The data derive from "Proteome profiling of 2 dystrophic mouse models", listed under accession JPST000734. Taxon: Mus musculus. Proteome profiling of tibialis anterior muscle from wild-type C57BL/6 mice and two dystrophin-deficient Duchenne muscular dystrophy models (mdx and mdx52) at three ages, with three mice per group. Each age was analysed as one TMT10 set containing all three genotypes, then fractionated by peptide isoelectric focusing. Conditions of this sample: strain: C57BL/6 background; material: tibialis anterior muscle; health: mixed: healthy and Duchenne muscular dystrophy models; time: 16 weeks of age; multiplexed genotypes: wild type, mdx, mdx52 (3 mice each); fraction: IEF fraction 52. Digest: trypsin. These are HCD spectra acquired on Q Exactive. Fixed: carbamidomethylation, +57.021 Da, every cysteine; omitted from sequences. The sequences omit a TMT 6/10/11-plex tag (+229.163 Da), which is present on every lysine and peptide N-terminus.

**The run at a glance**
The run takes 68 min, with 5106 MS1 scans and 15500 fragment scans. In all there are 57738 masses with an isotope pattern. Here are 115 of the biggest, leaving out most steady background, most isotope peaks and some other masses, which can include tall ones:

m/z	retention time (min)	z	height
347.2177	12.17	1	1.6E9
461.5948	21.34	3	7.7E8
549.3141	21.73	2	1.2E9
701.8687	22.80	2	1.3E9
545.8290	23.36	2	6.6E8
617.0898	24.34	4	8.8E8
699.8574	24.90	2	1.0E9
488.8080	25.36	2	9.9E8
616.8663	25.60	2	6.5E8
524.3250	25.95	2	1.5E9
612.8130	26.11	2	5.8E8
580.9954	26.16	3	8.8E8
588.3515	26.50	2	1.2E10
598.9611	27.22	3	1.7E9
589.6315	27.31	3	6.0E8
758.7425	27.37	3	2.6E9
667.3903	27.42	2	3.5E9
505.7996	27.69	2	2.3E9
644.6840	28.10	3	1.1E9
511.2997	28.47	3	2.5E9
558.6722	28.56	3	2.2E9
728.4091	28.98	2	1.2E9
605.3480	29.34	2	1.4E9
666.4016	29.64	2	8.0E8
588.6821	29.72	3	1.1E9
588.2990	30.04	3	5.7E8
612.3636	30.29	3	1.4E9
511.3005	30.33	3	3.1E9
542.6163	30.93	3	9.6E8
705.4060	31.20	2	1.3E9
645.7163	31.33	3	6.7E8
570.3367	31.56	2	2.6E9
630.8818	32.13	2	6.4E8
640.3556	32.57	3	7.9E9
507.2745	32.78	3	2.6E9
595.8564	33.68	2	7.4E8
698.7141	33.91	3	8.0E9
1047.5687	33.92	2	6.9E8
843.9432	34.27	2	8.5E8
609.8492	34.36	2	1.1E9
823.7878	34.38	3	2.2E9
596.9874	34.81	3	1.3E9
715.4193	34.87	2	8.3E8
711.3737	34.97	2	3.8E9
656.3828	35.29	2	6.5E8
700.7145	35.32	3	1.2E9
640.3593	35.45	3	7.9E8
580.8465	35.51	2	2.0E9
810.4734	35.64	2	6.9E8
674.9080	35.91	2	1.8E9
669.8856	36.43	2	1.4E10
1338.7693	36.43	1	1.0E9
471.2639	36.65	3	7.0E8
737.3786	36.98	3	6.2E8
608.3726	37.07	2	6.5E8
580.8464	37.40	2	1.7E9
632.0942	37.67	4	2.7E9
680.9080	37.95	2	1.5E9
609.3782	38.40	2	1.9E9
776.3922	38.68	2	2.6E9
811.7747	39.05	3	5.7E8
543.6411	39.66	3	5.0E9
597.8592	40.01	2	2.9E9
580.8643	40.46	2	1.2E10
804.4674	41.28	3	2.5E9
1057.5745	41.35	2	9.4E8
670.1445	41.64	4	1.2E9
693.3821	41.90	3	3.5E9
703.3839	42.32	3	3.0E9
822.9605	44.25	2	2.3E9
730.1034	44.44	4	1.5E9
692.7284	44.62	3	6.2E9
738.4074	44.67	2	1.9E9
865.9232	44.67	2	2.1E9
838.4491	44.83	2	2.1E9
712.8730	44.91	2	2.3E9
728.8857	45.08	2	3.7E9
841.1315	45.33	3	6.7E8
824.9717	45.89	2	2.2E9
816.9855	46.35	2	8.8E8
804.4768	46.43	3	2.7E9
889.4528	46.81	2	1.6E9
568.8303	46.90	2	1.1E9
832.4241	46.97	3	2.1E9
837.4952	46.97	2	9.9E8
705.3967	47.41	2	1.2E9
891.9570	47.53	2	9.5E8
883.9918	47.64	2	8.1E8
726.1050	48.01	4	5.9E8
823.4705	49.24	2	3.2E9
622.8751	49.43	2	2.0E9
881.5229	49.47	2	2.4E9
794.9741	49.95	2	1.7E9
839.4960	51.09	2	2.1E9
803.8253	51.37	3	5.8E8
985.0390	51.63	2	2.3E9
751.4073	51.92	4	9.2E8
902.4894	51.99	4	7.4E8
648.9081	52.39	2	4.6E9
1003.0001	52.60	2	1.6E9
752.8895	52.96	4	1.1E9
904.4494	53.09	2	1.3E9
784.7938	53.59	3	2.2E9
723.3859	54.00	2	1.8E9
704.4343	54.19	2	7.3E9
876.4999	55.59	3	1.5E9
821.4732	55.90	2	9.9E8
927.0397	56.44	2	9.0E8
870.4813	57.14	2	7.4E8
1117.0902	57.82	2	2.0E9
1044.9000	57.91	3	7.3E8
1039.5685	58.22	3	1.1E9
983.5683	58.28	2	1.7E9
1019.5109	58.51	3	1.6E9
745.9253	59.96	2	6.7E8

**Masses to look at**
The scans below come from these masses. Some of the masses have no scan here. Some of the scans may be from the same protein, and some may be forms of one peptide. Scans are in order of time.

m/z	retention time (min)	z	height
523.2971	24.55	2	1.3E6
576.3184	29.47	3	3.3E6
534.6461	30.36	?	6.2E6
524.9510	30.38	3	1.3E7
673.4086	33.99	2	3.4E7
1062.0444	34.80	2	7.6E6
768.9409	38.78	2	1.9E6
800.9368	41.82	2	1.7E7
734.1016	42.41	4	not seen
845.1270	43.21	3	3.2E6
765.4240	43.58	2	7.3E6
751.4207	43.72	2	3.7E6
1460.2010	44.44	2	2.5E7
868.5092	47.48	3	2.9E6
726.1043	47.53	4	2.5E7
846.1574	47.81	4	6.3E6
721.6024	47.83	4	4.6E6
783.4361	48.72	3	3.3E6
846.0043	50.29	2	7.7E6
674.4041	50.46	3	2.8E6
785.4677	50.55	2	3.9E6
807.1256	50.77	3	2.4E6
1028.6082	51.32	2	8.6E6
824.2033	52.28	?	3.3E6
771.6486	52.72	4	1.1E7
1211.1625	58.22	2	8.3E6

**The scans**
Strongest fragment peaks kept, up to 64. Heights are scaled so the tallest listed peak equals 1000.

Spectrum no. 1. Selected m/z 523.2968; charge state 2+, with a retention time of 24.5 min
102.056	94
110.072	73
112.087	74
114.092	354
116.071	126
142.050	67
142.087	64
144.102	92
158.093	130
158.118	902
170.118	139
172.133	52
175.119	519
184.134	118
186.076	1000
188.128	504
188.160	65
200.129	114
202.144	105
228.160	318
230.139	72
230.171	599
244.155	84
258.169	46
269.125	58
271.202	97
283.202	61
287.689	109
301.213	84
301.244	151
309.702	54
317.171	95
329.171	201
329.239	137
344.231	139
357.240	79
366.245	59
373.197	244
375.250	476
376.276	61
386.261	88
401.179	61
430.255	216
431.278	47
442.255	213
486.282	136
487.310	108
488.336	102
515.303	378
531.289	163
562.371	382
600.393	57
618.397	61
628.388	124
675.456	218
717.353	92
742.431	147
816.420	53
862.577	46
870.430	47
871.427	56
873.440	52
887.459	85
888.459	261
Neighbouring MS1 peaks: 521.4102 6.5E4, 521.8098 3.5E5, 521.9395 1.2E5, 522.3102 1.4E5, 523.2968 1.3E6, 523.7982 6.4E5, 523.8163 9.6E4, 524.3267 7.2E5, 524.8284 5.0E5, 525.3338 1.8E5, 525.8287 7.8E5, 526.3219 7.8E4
Identified fragments:
175.12,y1
531.29,y4
717.35,y6
329.24,b1
386.26,b2
515.30,b3
628.39,b4
742.43,b5
158.09,y1-NH3
401.18,y3-NH3
301.24,a1
487.31,a3
600.39,a4
102.06,imm(E)
112.09,imm(R-NH3)
230.17,whole tag
Candidates:
* VGELNER (very strong, 98%)
Protein: TBC1 domain family member 2B (Tbc1d2b, Q3U0J8)

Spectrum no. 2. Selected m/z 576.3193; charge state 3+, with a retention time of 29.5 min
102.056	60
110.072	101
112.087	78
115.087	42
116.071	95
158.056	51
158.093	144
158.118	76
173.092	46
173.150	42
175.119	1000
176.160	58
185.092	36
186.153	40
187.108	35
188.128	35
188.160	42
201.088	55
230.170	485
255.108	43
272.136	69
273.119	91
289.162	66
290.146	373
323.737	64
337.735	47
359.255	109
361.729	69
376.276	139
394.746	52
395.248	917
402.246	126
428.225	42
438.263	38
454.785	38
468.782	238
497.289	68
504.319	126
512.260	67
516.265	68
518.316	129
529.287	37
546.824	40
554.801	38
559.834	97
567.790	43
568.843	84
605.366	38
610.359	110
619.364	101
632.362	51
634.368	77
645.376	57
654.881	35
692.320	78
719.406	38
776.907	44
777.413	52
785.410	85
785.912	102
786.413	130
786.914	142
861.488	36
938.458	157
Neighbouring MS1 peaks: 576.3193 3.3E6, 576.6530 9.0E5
Identified fragments:
175.12,y1
290.15,y2
692.32,y6
938.46,y8
337.74,b2++
395.25,b3++
468.78,b4++
518.32,b5++
568.84,b6++
619.36,b7++
654.88,b8++
719.41,b9++
158.09,y1-NH3
272.14,y2-H2O
273.12,y2-NH3
559.83,b6-H2O++
610.36,b7-H2O++
173.09,int TA
201.09,int AE
102.06,imm(E)
112.09,imm(R-NH3)
230.17,whole tag
Candidates:
* SKDFVTTAEDR (very strong, 99%)
Protein: Phospholipase A-2-activating protein (Plaa, P27612)

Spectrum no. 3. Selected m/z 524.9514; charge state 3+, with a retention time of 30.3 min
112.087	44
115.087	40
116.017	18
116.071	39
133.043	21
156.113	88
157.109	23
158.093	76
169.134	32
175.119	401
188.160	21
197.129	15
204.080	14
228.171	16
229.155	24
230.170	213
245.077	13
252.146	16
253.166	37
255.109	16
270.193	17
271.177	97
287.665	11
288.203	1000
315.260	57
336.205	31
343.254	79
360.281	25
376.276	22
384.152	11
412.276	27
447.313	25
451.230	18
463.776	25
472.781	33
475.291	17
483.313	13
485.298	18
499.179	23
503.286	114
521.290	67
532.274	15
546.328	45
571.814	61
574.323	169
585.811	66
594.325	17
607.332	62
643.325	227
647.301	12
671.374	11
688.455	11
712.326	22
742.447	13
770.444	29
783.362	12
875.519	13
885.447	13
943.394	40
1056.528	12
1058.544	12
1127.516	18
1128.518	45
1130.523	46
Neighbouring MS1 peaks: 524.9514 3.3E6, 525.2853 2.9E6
Identified fragments:
175.12,y1
288.20,y2
532.27,y4
647.30,y5
343.25,b1
503.29,b2
574.32,b3
671.37,b4
770.44,b5
463.78,b6++
521.29,b7++
585.81,b8++
643.33,b9++
157.11,y1-H2O
158.09,y1-NH3
270.19,y2-H2O
271.18,y2-NH3
885.45,y7-NH3
315.26,a1
475.29,a2
546.33,a3
742.45,a5
169.13,int PV-CO
197.13,int PV
245.08,int DE
712.33,int PVRDED
112.09,imm(R-NH3)
133.04,imm(C(cam))
230.17,whole tag
Candidates:
* ICAPVRDEDIR (very strong, 99%)
Protein: T-complex protein 11-like protein 2 (Tcp11l2, Q8K1H7)

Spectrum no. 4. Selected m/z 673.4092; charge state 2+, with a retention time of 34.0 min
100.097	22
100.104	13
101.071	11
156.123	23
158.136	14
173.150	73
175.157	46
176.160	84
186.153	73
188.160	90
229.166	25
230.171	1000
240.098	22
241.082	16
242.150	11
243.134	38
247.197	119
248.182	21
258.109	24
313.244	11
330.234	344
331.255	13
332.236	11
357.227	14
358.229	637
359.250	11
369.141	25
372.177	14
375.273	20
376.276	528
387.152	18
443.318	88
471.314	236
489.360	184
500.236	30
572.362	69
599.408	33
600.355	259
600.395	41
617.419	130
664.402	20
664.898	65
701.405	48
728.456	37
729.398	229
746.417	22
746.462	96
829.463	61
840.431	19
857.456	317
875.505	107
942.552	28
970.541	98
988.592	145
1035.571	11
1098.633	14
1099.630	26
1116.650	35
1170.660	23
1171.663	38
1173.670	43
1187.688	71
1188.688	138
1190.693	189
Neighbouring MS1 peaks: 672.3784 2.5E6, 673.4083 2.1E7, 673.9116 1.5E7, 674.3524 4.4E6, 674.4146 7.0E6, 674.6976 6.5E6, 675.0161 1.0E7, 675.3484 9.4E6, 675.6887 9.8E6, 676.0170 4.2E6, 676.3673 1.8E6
Identified fragments:
376.28,y1
489.36,y2
617.42,y3
746.46,y4
875.51,y5
988.59,y6
358.23,b1
471.31,b2
600.36,b3
729.40,b4
857.46,b5
970.54,b6
359.25,y1-NH3
599.41,y3-H2O
600.40,y3-NH3
728.46,y4-H2O
840.43,b5-NH3
330.23,a1
443.32,a2
572.36,a3
701.41,a4
829.46,a5
942.55,a6
664.40,p-H2O++
664.90,p-NH3++
240.10,int EQ-H2O
242.15,int QI
243.13,int IE
258.11,int EQ
369.14,int EEQ-H2O
372.18,int IEE
387.15,int EEQ
500.24,int IEEQ
101.07,imm(Q)
230.17,whole tag
Candidates:
* QIEEQIK (very strong, 99%)
Protein: Striatin-4 (Strn4, P58404)

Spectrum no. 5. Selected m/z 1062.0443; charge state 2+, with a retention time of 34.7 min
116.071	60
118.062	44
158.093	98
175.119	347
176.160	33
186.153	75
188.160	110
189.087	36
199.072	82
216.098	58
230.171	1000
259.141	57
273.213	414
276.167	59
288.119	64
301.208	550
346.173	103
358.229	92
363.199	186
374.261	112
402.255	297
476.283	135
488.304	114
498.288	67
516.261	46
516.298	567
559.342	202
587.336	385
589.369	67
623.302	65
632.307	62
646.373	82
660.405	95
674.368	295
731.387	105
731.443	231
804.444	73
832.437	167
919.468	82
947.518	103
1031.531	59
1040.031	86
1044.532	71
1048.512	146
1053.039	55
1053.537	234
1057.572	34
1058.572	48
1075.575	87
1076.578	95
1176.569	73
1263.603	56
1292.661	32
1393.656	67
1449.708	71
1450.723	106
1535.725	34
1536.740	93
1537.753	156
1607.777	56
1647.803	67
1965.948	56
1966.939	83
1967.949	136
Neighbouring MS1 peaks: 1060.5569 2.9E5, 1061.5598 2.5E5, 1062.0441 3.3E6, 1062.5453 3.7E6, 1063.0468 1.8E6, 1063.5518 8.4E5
Identified fragments:
175.12,y1
276.17,y2
363.20,y3
476.28,y4
589.37,y5
660.41,y6
731.44,y7
947.52,y9
1075.58,y10
1449.71,y14
1536.74,y15
1607.78,y16
301.21,b1
402.26,b2
516.30,b3
587.34,b4
674.37,b5
731.39,b6
832.44,b7
919.47,b8
1048.51,b9
1176.57,b10
1263.60,b11
1647.80,b15
158.09,y1-NH3
259.14,y2-NH3
346.17,y3-NH3
1057.57,y10-H2O
498.29,b3-H2O
273.21,a1
374.26,a2
488.30,a3
559.34,a4
646.37,a5
804.44,a7
1053.04,p-H2O++
1053.54,p-NH3++
189.09,int TS
216.10,int TN
288.12,int SEA
230.17,whole tag
1076.58,y10 iso1
1450.72,y14 iso1
1537.75,y15 iso1
Candidates:
* ATNASGTSEQSEAALISTR (very strong, 99%)
Protein: Cardiomyopathy-associated protein 5 (Cmya5, Q70KF4)

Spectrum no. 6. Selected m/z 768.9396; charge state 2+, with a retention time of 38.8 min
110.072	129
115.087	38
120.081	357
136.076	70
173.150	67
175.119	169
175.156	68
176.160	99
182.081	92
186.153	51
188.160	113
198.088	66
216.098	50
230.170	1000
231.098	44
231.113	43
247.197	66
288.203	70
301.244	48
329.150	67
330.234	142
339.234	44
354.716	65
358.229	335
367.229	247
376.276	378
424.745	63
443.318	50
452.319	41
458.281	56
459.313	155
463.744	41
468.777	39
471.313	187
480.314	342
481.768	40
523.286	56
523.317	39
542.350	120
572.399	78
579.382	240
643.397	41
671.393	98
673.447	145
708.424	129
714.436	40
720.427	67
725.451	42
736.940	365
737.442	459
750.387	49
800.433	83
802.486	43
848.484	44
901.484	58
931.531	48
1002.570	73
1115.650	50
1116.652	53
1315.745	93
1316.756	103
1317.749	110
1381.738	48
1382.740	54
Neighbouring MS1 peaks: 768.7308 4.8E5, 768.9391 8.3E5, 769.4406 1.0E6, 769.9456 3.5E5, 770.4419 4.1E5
Identified fragments:
376.28,y1
523.32,y2
737.44,y4
358.23,b1
471.31,b2
542.35,b3
671.39,b4
800.43,b5
901.48,b6
459.31,y2-CH4SO
572.40,y3-CH4SO
673.45,y4-CH4SO
802.49,y5-CH4SO
424.75,y5-H2O++
931.53,y6-CH4SO
1002.57,y7-CH4SO
1115.65,y8-CH4SO
330.23,a1
443.32,a2
643.40,a4
736.94,p-CH4SO++
230.17,whole tag
1116.65,y8-CH4SO iso1
Candidates:
* QLAEETLM[+15.9949]K (very strong, 99%)
Protein: GRB2-related adapter protein (Grap, Q9CX99)

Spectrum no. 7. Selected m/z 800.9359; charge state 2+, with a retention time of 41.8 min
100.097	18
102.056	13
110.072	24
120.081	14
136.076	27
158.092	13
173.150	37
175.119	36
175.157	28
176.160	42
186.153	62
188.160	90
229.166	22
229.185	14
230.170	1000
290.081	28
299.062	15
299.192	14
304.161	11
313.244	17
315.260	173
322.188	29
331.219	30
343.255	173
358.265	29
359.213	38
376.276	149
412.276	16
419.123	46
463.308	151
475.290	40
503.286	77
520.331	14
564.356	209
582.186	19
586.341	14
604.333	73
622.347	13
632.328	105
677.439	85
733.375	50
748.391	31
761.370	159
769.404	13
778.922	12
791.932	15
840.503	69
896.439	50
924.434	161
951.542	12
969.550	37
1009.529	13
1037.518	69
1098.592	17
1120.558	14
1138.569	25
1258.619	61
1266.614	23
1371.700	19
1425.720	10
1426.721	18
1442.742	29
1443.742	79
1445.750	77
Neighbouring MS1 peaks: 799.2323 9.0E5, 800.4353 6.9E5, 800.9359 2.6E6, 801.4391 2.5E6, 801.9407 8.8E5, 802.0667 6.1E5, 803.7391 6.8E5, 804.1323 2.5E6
Identified fragments:
376.28,y1
463.31,y2
564.36,y3
677.44,y4
840.50,y5
969.55,y6
1098.59,y7
1258.62,y8
343.26,b1
503.29,b2
632.33,b3
761.37,b4
924.43,b5
1037.52,b6
1138.57,b7
358.27,y1-H2O
951.54,y6-H2O
1120.56,b7-H2O
315.26,a1
475.29,a2
604.33,a3
733.38,a4
896.44,a5
1009.53,a6
791.93,p-H2O++
290.08,int CE
419.12,int CEE
582.19,int CEEY
102.06,imm(E)
136.08,imm(Y)
230.17,whole tag
Candidates:
* ICEEYITSK (very strong, 99%)
Protein: Protein unc-45 homolog B (Unc45b, Q8CGY6)

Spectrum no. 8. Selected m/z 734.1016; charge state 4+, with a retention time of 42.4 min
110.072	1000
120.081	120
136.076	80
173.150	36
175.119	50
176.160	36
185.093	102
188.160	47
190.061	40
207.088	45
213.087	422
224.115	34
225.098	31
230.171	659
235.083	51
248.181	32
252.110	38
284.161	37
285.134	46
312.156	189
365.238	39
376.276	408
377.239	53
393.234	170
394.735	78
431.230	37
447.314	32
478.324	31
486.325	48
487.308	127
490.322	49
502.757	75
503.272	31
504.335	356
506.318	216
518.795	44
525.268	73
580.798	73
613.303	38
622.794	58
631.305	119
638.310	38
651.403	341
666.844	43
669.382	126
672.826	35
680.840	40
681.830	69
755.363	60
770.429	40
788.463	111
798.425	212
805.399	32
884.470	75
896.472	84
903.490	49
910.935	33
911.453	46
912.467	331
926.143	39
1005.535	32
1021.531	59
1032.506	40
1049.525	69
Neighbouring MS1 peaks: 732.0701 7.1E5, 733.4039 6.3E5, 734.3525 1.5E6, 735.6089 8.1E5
Identified fragments: nothing assigned
Candidates: unassigned

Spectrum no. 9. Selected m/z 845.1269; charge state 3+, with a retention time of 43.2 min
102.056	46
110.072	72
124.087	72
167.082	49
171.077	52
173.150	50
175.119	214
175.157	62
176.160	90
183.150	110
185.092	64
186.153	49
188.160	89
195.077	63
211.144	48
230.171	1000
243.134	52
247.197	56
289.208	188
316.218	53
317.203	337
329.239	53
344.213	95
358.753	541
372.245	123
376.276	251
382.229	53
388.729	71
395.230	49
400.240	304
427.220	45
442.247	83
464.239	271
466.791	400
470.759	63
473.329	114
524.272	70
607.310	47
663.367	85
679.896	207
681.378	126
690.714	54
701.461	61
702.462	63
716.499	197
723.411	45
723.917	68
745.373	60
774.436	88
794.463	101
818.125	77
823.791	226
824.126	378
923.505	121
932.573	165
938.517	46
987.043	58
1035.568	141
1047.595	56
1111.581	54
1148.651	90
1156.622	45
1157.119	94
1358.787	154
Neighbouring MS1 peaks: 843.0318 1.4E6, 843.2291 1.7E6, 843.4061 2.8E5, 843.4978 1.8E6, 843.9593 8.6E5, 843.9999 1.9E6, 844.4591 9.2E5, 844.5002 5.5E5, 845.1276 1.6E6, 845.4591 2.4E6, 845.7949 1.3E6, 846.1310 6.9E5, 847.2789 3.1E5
Identified fragments:
175.12,y1
716.50,y4
358.75,y4++
932.57,y6
466.79,y6++
1047.60,y7
1148.65,y8
1358.79,y10
679.90,y10++
723.41,y11++
938.52,y15++
987.04,y16++
1035.57,y17++
690.71,y17+++
317.20,b1
464.24,b2
745.37,b5
400.24,b2-CH4SO
681.38,b5-CH4SO
794.46,b6-CH4SO
923.51,b7-CH4SO
1111.58,b9-CH4SO
289.21,a1
823.79,p-CH4SO+++
395.23,int PPSL
427.22,int PSLE
524.27,int PPSLE
102.06,imm(E)
230.17,whole tag
723.92,y11++ iso1
824.13,p-CH4SO+++ iso1
Candidates:
* SM[+15.9949]PPSLETSPITDTDLAKR (very strong, 99%)
Protein: E3 ubiquitin-protein ligase MYCBP2 (Mycbp2, Q7TPH6)

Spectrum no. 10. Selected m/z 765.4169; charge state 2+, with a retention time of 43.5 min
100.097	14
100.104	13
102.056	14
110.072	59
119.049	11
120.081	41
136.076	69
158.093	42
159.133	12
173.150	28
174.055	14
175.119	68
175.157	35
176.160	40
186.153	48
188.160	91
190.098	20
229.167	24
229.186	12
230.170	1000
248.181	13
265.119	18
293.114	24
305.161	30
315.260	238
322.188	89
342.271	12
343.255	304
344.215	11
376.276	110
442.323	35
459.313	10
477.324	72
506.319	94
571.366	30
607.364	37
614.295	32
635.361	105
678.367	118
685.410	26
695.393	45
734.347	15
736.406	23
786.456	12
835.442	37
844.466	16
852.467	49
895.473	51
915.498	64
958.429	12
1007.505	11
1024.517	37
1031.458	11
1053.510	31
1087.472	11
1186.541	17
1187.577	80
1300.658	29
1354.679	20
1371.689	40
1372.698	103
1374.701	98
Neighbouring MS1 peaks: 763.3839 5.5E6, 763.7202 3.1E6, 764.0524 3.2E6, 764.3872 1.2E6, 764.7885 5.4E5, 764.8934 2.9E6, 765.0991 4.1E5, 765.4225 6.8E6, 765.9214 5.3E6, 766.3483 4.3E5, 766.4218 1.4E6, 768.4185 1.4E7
Identified fragments:
376.28,y1
477.32,y2
695.39,y3
895.47,y5
1024.52,y6
1187.58,y7
343.26,b1
506.32,b2
635.36,b3
835.44,b5
1053.51,b6
459.31,y2-H2O
678.37,y3-NH3
315.26,a1
607.36,a3
102.06,imm(E)
136.08,imm(Y)
230.17,whole tag
Candidates:
* IYEEAW[+31.9898]TK (strong, 90%)
Protein: N-alpha-acetyltransferase 15, NatA auxiliary subunit (Naa15, Q80UM3)

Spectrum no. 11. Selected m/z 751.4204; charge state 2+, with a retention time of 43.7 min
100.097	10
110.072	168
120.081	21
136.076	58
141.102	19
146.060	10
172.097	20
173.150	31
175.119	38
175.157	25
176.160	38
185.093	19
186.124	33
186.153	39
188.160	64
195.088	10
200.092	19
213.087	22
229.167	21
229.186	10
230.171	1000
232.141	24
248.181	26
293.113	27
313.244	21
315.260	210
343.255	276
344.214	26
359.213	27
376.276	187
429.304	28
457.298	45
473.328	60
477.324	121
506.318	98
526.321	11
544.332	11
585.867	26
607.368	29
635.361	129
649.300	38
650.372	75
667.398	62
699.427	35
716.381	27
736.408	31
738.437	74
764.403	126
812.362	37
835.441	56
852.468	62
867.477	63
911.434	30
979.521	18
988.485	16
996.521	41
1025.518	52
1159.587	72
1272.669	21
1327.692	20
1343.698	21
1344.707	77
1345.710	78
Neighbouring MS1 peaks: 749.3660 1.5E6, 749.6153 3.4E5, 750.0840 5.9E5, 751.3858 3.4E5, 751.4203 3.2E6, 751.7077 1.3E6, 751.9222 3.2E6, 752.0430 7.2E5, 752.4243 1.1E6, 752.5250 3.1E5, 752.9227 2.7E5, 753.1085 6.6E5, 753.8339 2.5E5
Relative to scan 10, this peptide measures about 27.99 Da lighter. The peaks in common include that scan's b1, b2, b3, b5, y1 and y2. Shifted by that mass: that scan's b6 to 1025.52, y3 to 667.40, y5 to 867.48, y6 to 996.52, y7 to 1159.59.
Identified fragments:
376.28,y1
477.32,y2
667.40,y3
738.44,y4
867.48,y5
996.52,y6
1159.59,y7
343.26,b1
506.32,b2
635.36,b3
764.40,b4
835.44,b5
1025.52,b6
650.37,y3-NH3
315.26,a1
607.37,a3
736.41,a4
293.11,int YE
136.08,imm(Y)
230.17,whole tag
Candidates:
* IYEEAW[+3.9949]TK (strong, 90%)
Protein: N-alpha-acetyltransferase 15, NatA auxiliary subunit (Naa15, Q80UM3)

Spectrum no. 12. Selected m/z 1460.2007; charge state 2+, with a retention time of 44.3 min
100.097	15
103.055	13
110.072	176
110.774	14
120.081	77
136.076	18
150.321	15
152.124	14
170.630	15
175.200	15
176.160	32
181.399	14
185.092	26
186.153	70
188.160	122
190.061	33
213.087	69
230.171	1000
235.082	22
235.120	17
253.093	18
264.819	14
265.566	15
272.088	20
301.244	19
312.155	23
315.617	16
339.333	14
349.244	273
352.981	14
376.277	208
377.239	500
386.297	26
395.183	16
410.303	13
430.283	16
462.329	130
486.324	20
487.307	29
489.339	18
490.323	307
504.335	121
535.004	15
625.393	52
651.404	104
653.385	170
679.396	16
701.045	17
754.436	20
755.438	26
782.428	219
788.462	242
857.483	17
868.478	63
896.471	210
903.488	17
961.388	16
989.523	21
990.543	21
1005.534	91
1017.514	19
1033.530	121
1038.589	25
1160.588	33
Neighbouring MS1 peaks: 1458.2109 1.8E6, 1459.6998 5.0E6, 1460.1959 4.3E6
Identified fragments:
376.28,y1
504.34,y2
651.40,y3
788.46,y4
903.49,y5
377.24,b1
490.32,b2
653.39,b3
782.43,b4
896.47,b5
1033.53,b6
486.32,y2-H2O
487.31,y2-NH3
1160.59,y8-CH4SO
349.24,a1
462.33,a2
625.39,a3
754.44,a4
868.48,a5
1005.53,a6
185.09,int PD-CO
213.09,int PD
235.12,int HP
253.09,int DH
312.16,int PDV
110.07,imm(H)
120.08,imm(F)
136.08,imm(Y)
230.17,whole tag
755.44,a4 iso1
Candidates:
* FIYENHPDVFSDSSM[+15.9949]DHFQK selected as M+2 (strong, 85%)
* FIYENHP[+15.9949]DVFSDSSMDHFQK selected as M+2 (very weak, 10%)
Protein: Myozenin-1 (Myoz1, Q9JK37)

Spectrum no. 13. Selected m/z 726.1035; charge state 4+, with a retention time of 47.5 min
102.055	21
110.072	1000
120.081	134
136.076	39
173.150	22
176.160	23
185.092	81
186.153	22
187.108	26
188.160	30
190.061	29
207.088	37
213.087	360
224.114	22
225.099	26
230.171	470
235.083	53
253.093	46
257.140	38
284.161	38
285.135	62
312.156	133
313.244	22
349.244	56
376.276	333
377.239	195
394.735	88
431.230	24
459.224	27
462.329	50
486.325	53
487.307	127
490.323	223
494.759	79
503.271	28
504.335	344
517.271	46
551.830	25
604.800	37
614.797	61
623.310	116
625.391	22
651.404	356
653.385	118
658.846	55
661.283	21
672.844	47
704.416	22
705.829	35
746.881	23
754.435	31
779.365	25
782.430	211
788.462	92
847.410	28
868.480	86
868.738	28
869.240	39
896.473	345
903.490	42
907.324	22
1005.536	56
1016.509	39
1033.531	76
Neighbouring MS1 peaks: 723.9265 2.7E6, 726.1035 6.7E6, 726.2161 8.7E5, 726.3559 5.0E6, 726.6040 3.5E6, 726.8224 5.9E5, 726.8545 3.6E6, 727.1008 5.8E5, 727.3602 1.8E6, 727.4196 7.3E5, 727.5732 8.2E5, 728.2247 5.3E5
Identified fragments:
376.28,y1
504.34,y2
651.40,y3
788.46,y4
394.74,y4++
903.49,y5
604.80,y8++
705.83,y10++
779.37,y11++
377.24,b1
490.32,b2
653.39,b3
782.43,b4
896.47,b5
1033.53,b6
517.27,b6++
623.31,b8++
672.84,b9++
847.41,b12++
486.33,y2-H2O
487.31,y2-NH3
1016.51,b6-NH3
614.80,b8-NH3++
349.24,a1
462.33,a2
625.39,a3
754.44,a4
868.48,a5
1005.54,a6
185.09,int PD-CO
213.09,int PD
225.10,int DH-CO
253.09,int DH
257.14,int HF-CO
285.14,int HF
312.16,int PDV
459.22,int PDVF
661.28,int PDVFSD
102.06,imm(E)
110.07,imm(H)
120.08,imm(F)
136.08,imm(Y)
230.17,whole tag
Candidates:
* FIYENHPDVFSDSSMDHFQK (very strong, 99%)
Protein: Myozenin-1 (Myoz1, Q9JK37)

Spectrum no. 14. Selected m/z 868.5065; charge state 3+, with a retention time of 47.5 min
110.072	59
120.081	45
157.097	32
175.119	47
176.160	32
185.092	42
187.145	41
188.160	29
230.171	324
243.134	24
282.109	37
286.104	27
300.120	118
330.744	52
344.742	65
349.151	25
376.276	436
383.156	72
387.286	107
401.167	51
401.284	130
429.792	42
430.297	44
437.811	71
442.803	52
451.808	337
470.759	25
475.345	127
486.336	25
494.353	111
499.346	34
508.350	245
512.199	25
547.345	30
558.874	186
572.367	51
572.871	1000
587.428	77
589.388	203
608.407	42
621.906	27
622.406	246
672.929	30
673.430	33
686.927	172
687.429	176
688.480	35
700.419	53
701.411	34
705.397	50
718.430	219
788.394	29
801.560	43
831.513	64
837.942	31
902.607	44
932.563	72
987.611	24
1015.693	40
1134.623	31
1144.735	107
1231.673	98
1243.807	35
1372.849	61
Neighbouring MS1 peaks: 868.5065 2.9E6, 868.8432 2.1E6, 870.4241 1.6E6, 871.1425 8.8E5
Identified fragments:
376.28,y1
475.35,y2
589.39,y3
718.43,y4
831.51,y5
932.56,y6
1134.62,y8
1231.67,y9
587.43,b1
688.48,b2
344.74,b2++
801.56,b3
401.28,b3++
902.61,b4
451.81,b4++
1015.69,b5
508.35,b5++
1144.74,b6
572.87,b6++
1243.81,b7
622.41,b7++
1372.85,b8
686.93,b8++
572.37,y3-NH3
700.42,y4-H2O
701.41,y4-NH3
442.80,b4-H2O++
499.35,b5-H2O++
157.10,int PS-CO
185.09,int PS
243.13,int LE
282.11,int PSD-H2O
300.12,int PSD
401.17,int PSDT
230.17,whole tag
687.43,b8++ iso1
Candidates:
* KTITLEVEPSDTIENVK (very strong, 99%)
Protein: Ubiquitin-ribosomal protein eS31 fusion protein (Rps27a, P62983) (or a close relative)

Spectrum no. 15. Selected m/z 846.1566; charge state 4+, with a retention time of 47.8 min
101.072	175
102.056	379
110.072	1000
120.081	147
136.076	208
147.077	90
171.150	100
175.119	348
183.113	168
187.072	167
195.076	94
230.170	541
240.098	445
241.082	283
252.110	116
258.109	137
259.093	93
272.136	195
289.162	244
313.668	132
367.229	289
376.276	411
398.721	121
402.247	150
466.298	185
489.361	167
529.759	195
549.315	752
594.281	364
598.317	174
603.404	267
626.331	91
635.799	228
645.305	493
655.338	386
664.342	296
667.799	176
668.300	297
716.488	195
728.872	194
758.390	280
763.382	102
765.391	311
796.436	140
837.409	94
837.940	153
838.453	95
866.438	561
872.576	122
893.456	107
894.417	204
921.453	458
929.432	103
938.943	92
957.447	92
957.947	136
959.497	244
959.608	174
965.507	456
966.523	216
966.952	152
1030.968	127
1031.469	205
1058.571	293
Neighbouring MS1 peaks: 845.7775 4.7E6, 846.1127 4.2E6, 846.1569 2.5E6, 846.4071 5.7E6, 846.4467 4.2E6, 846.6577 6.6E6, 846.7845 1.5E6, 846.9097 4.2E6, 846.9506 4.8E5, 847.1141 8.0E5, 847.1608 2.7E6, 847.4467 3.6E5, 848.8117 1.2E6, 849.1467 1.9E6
Identified fragments:
175.12,y1
289.16,y2
402.25,y3
549.32,y4
664.34,y5
765.39,y6
866.44,y7
965.51,y8
367.23,b1
466.30,b2
626.33,b3
313.67,b3++
796.44,b5
398.72,b5++
959.50,b6
1058.57,b7
598.32,b8++
655.34,b9++
728.87,b10++
894.42,b13++
1030.97,b16++
272.14,y2-NH3
763.38,b11-H2O++
929.43,b14-NH3++
957.45,b15-H2O++
187.07,int GE
240.10,int EQ-H2O
241.08,int EE-H2O
252.11,int HN
258.11,int EQ
259.09,int EE
101.07,imm(Q)
102.06,imm(E)
110.07,imm(H)
120.08,imm(F)
136.08,imm(Y)
230.17,whole tag
957.95,b15-H2O++ iso1
1031.47,b16++ iso1
Candidates:
* HVCLGYVHNFSEDSGEEQVVTTDFINR (very strong, 99%)
Protein: Pyruvate dehydrogenase phosphatase regulatory subunit, mitochondrial (Pdpr, Q7TSQ8)

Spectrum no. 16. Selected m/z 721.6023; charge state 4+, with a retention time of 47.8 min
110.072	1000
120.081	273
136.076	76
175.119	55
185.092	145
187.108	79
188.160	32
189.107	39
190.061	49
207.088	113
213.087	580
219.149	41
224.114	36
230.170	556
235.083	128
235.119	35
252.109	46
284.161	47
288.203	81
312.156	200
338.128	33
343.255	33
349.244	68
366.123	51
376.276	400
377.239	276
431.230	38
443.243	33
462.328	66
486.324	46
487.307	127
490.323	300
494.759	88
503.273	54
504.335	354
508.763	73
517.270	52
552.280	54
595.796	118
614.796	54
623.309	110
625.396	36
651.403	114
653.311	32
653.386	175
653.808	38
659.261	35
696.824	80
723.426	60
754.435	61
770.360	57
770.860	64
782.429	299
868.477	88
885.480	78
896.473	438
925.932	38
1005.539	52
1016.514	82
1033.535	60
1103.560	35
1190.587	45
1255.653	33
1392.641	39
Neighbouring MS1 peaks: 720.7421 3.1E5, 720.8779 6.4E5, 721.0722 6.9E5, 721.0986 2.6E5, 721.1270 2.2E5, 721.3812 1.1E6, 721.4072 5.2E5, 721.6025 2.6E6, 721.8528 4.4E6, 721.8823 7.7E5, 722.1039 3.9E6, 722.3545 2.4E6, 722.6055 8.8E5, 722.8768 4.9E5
Against scan 13, the neutral mass is about 18.00 Da lighter. Shared peaks include that scan's b4, b5, b6, b6++, b8++, y1, y2 and y3. Shifted by that mass, divided by the ion's charge: scan 13's y5 to 885.48, y8++ to 595.80, y10++ to 696.82, y11++ to 770.36.
Identified fragments:
376.28,y1
504.34,y2
651.40,y3
885.48,y5
443.24,y5++
1016.51,y6
508.76,y6++
1103.56,y7
552.28,y7++
1190.59,y8
595.80,y8++
653.31,y9++
1392.64,y10
696.82,y10++
770.36,y11++
925.93,y14++
377.24,b1
490.32,b2
653.39,b3
782.43,b4
896.47,b5
1033.54,b6
517.27,b6++
623.31,b8++
486.32,y2-H2O
487.31,y2-NH3
614.80,b8-NH3++
349.24,a1
462.33,a2
625.40,a3
754.44,a4
868.48,a5
1005.54,a6
185.09,int PD-CO
207.09,int D[-18.0106]H-CO
213.09,int PD
224.11,int NH-CO
235.08,int D[-18.0106]H
235.12,int HP
252.11,int NH
312.16,int PDV
366.12,int MD[-18.0106]H
110.07,imm(H)
120.08,imm(F)
136.08,imm(Y)
230.17,whole tag
653.81,y9++ iso1
770.86,y11++ iso1
Candidates:
* FIYENHPDVFSDSSMD[-18.0106]HFQK (strong, 90%)
Protein: Myozenin-1 (Myoz1, Q9JK37)

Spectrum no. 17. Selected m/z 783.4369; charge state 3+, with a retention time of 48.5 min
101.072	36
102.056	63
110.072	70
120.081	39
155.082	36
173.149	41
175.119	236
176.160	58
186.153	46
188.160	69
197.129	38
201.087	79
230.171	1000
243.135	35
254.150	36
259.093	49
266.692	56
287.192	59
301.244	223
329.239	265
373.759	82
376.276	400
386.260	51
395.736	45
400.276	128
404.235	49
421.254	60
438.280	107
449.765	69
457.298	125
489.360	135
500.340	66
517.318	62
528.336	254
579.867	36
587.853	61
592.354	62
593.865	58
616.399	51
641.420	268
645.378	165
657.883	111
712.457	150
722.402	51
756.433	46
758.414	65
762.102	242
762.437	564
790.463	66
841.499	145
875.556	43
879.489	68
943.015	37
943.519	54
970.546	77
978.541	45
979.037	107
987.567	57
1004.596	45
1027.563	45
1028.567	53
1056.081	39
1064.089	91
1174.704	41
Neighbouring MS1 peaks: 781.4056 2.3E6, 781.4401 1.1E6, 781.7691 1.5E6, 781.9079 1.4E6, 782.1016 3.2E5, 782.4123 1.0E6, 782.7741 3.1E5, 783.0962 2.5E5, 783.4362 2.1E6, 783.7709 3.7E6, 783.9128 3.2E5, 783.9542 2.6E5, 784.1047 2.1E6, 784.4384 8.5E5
Identified fragments:
175.12,y1
266.69,y2++
373.76,y4++
875.56,y5
438.28,y5++
1004.60,y6
1174.70,y8
587.85,y8++
329.24,b1
400.28,b2
457.30,b3
528.34,b4
641.42,b5
712.46,b6
841.50,b7
970.55,b8
1027.56,b9
616.40,y3-NH3
987.57,y6-NH3
301.24,a1
500.34,a4
762.10,p-CH4SO+++
102.06,imm(E)
230.17,whole tag
762.44,p-CH4SO+++ iso1
1028.57,b9 iso1
Candidates:
* VAGALAEEGM[+15.9949]GLEEITKR (very strong, 99%)
Protein: Triokinase/FMN cyclase (Tkfc, Q8VC30)

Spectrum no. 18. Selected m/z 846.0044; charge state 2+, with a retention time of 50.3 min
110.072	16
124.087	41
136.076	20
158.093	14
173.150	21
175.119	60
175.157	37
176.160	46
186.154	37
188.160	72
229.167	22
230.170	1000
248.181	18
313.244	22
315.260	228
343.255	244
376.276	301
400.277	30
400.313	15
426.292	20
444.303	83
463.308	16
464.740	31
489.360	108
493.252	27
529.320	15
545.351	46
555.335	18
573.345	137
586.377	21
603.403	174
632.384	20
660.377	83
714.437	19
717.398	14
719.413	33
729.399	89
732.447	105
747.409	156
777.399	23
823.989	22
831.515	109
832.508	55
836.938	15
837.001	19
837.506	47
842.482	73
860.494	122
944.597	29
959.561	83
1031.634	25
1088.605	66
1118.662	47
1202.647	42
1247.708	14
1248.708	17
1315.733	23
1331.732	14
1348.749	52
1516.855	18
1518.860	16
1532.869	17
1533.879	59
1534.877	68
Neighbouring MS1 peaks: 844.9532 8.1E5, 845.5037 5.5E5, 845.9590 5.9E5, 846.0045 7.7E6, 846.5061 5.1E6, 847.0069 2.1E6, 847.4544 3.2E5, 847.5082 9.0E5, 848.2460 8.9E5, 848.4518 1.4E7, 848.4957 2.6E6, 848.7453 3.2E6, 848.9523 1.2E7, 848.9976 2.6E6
Identified fragments:
376.28,y1
489.36,y2
603.40,y3
732.45,y4
831.52,y5
944.60,y6
1031.63,y7
1118.66,y8
1247.71,y9
1348.75,y10
343.26,b1
444.30,b2
573.35,b3
660.38,b4
747.41,b5
860.49,b6
959.56,b7
1088.61,b8
1202.65,b9
1315.73,b10
586.38,y3-NH3
714.44,y4-H2O
1331.73,y10-NH3
426.29,b2-H2O
555.34,b3-H2O
729.40,b5-H2O
842.48,b6-H2O
315.26,a1
545.35,a3
632.38,a4
719.41,a5
837.00,p-H2O++
230.17,whole tag
1248.71,y9 iso1
Candidates:
* ITESSIVENLK (very strong, 99%)
Protein: Unconventional myosin-Ie (Myo1e, E9Q634)

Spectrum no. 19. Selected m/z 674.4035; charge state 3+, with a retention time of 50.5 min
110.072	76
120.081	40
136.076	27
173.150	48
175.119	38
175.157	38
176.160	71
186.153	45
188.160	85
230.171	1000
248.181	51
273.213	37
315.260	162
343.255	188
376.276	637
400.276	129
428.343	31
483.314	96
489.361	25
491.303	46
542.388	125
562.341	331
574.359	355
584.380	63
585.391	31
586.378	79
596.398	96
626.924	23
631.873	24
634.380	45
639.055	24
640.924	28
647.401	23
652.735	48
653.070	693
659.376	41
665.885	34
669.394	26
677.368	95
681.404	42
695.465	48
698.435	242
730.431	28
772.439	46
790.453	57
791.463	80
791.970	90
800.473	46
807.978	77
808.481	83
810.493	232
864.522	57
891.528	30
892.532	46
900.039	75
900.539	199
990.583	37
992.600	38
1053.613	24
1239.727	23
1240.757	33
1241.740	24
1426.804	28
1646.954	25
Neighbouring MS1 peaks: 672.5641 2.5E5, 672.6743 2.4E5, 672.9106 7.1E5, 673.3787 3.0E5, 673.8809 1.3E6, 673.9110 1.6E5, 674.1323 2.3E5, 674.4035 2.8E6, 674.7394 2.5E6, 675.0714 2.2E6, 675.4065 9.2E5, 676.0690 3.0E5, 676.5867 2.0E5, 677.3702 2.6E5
Identified fragments:
376.28,y1
491.30,y2
562.34,y3
677.37,y4
790.45,y5
574.36,y6++
631.87,y7++
681.40,y8++
343.26,b1
400.28,b2
730.43,b9++
772.44,y5-H2O
483.31,b3-CH4SO
596.40,b4-CH4SO
695.47,b5-CH4SO
810.49,b6-CH4SO
315.26,a1
653.07,p-CH4SO+++
586.38,int DKI
230.17,whole tag
Candidates:
* LGM[+15.9949]IVDKIDADK (very strong, 99%)
Protein: Calumenin (Calu, Q6XLQ8)

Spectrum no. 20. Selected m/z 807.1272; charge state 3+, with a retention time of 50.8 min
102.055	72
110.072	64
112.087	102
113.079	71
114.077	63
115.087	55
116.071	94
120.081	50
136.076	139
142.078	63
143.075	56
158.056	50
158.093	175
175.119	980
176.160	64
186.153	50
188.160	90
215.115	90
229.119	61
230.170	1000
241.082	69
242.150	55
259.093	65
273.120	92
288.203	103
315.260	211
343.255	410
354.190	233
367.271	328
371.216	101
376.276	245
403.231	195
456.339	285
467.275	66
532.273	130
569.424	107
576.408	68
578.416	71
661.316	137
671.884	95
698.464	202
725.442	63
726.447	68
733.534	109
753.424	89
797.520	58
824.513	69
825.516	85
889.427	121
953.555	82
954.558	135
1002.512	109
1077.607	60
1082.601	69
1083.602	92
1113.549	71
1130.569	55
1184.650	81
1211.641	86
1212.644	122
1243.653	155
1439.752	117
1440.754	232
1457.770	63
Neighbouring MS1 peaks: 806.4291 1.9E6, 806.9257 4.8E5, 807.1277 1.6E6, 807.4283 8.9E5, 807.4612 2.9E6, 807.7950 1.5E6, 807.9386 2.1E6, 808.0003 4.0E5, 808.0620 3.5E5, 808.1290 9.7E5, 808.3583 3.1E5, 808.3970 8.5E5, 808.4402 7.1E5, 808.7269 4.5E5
Identified fragments:
376.28,y1
733.53,y2
367.27,y2++
671.88,y7++
343.26,b1
456.34,b2
569.42,b3
698.46,b4
1077.61,b7
1440.75,y8-NH3
315.26,a1
102.06,imm(E)
136.08,imm(Y)
230.17,whole tag
Candidates:
* LLLEYTDTSYE[+14.0157]DKK (moderate, 65%)
* LLLEYTDTSYED[+14.0157]KK (very weak, 15%)
Protein: Glutathione S-transferase Mu 2 (Gstm2, P15626)

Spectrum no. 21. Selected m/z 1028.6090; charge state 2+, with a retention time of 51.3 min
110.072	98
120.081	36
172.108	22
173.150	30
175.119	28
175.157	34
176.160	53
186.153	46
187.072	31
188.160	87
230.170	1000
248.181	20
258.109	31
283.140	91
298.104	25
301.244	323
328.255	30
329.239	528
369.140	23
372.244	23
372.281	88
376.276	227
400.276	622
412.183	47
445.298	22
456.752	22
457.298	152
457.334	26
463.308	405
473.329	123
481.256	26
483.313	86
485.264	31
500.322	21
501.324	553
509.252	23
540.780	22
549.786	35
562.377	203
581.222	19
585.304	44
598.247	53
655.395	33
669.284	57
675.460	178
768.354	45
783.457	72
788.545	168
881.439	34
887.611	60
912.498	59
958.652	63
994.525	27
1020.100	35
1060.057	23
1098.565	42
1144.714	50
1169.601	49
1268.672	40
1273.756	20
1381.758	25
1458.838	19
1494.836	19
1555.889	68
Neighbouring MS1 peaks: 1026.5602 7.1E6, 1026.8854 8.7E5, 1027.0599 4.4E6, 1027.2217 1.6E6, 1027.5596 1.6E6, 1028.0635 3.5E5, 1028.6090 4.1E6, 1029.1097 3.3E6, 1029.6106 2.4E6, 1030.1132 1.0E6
Identified fragments:
376.28,y1
463.31,y2
562.38,y3
675.46,y4
788.55,y5
887.61,y6
958.65,y7
1144.71,y9
1273.76,y10
1458.84,y12
1555.89,y13
329.24,b1
400.28,b2
501.32,b3
655.40,b5
783.46,b6
912.50,b7
1098.57,b9
1169.60,b10
1268.67,b11
1381.76,b12
1494.84,b13
445.30,y2-H2O
483.31,b3-H2O
301.24,a1
372.28,a2
473.33,a3
1020.10,p-NH3++
187.07,int EG
258.11,int QE
283.14,int PGQ
412.18,int PGQE
598.25,int PGQEGE
230.17,whole tag
Candidates:
* VATPGQEGEAVLLVSK (very strong, 99%)
Protein: Carnosine synthase 1 (Carns1, Q6ZPS2)

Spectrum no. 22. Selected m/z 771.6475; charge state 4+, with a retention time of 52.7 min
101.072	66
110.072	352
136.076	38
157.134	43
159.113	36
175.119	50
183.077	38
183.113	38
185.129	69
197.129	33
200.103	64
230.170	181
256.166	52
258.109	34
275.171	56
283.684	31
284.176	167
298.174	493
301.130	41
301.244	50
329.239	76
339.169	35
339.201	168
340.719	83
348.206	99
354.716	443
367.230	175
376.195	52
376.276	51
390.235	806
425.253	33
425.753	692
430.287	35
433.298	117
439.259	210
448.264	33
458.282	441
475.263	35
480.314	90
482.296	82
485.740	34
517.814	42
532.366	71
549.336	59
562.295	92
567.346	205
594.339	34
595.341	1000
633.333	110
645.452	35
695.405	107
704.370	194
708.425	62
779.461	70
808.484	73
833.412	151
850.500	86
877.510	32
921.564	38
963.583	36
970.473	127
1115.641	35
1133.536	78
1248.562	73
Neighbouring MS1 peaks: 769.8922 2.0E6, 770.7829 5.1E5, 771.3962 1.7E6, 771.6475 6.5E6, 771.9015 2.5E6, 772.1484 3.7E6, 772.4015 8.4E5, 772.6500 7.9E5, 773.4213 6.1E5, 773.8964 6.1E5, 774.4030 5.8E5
Identified fragments:
175.12,y1
376.20,y3
595.34,b3
298.17,b3++
708.43,b4
354.72,b4++
779.46,b5
390.24,b5++
850.50,b6
425.75,b6++
567.35,a3
157.13,int IA-CO
185.13,int IA
256.17,int IAA
110.07,imm(H)
230.17,whole tag
Candidates:
* DHIIAAHEAFLNTITSRCLLDSNSR (very weak, 35%)
Protein: Gamma-tubulin complex component 3 (Tubgcp3, P58854), if the peptide is right

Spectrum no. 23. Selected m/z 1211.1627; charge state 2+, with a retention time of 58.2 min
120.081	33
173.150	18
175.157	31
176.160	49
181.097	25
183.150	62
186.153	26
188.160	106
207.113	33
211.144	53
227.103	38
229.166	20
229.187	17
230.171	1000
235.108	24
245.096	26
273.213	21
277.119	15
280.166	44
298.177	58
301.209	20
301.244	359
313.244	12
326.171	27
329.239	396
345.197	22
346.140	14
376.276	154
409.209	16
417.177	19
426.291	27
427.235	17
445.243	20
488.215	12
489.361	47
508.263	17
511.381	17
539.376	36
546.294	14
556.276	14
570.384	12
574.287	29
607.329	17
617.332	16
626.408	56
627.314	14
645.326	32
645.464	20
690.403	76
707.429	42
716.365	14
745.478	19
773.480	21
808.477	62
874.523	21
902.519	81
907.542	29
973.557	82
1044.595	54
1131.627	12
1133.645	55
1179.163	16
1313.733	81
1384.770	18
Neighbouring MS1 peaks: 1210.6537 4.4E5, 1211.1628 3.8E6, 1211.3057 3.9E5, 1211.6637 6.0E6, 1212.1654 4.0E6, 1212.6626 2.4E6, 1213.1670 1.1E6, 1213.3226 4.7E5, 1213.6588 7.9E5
Identified fragments:
376.28,y1
489.36,y2
707.43,y3
808.48,y4
907.54,y5
1133.65,y7
329.24,b1
426.29,b2
539.38,b3
626.41,b4
773.48,b5
902.52,b6
973.56,b7
1044.60,b8
690.40,y3-NH3
1313.73,y9-CH4SO
1384.77,y10-CH4SO
301.24,a1
511.38,a3
745.48,a5
874.52,a6
1179.16,p-CH4SO++
183.15,int PL-CO
207.11,int SF-CO
211.14,int PL
227.10,int PE
235.11,int SF
245.10,int PM[+15.9949]
277.12,int FE
280.17,int PLS-H2O
298.18,int PLS
326.17,int PEV
445.24,int PLSF
574.29,int PLSFE
645.33,int PLSFEA
120.08,imm(F)
230.17,whole tag
Candidates:
* VPLSFEAAPM[+15.9949]PEVTW[+31.9898]LK (moderate, 80%)
* VPLSFEAAP[+15.9949]MPEVTW[+31.9898]LK (very weak, 5%)
Protein: Immunoglobulin-like and fibronectin type III domain-containing protein 1 (Igfn1, Q3KNY0)

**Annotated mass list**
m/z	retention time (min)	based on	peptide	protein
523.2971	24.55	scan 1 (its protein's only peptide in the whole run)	VGELNER	Tbc1d2b (rests on one peptide)
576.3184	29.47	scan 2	SKDFVTTAEDR	Plaa
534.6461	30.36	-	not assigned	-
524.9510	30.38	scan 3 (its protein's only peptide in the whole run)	ICAPVRDEDIR	Tcp11l2 (rests on one peptide)
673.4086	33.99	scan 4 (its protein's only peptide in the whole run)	QIEEQIK	Strn4 (rests on one peptide)
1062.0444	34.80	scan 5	ATNASGTSEQSEAALISTR	Cmya5
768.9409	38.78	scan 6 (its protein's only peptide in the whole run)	QLAEETLM[+15.9949]K	Grap (rests on one peptide)
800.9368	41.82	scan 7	ICEEYITSK	Unc45b
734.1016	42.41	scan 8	not assigned	-
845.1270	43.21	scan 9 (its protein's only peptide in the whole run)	SM[+15.9949]PPSLETSPITDTDLAKR	Mycbp2 (rests on one peptide)
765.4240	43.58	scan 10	IYEEAW[+31.9898]TK	Naa15
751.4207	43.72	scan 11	IYEEAW[+3.9949]TK	Naa15
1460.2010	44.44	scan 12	FIYENHPDVFSDSSM[+15.9949]DHFQK selected as M+2 (site uncertain)	Myoz1
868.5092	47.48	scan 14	KTITLEVEPSDTIENVK	Rps27a (or a close relative)
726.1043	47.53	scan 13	FIYENHPDVFSDSSMDHFQK	Myoz1
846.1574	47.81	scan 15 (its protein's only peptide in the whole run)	HVCLGYVHNFSEDSGEEQVVTTDFINR	Pdpr (rests on one peptide)
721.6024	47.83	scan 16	FIYENHPDVFSDSSMD[-18.0106]HFQK	Myoz1
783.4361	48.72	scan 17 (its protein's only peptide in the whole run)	VAGALAEEGM[+15.9949]GLEEITKR	Tkfc (rests on one peptide)
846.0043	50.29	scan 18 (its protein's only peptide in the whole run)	ITESSIVENLK	Myo1e (rests on one peptide)
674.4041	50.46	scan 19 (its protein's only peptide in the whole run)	LGM[+15.9949]IVDKIDADK	Calu (rests on one peptide)
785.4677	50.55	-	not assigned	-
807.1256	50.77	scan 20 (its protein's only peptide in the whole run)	LLLEYTDTSYE[+14.0157]DKK (site uncertain)	Gstm2 (rests on one peptide)
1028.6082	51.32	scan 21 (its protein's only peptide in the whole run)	VATPGQEGEAVLLVSK	Carns1 (rests on one peptide)
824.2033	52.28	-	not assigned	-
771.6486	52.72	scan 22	DHIIAAHEAFLNTITSRCLLDSNSR (only a guess)	Tubgcp3, if the peptide is right
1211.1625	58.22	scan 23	VPLSFEAAPM[+15.9949]PEVTW[+31.9898]LK (site uncertain)	Igfn1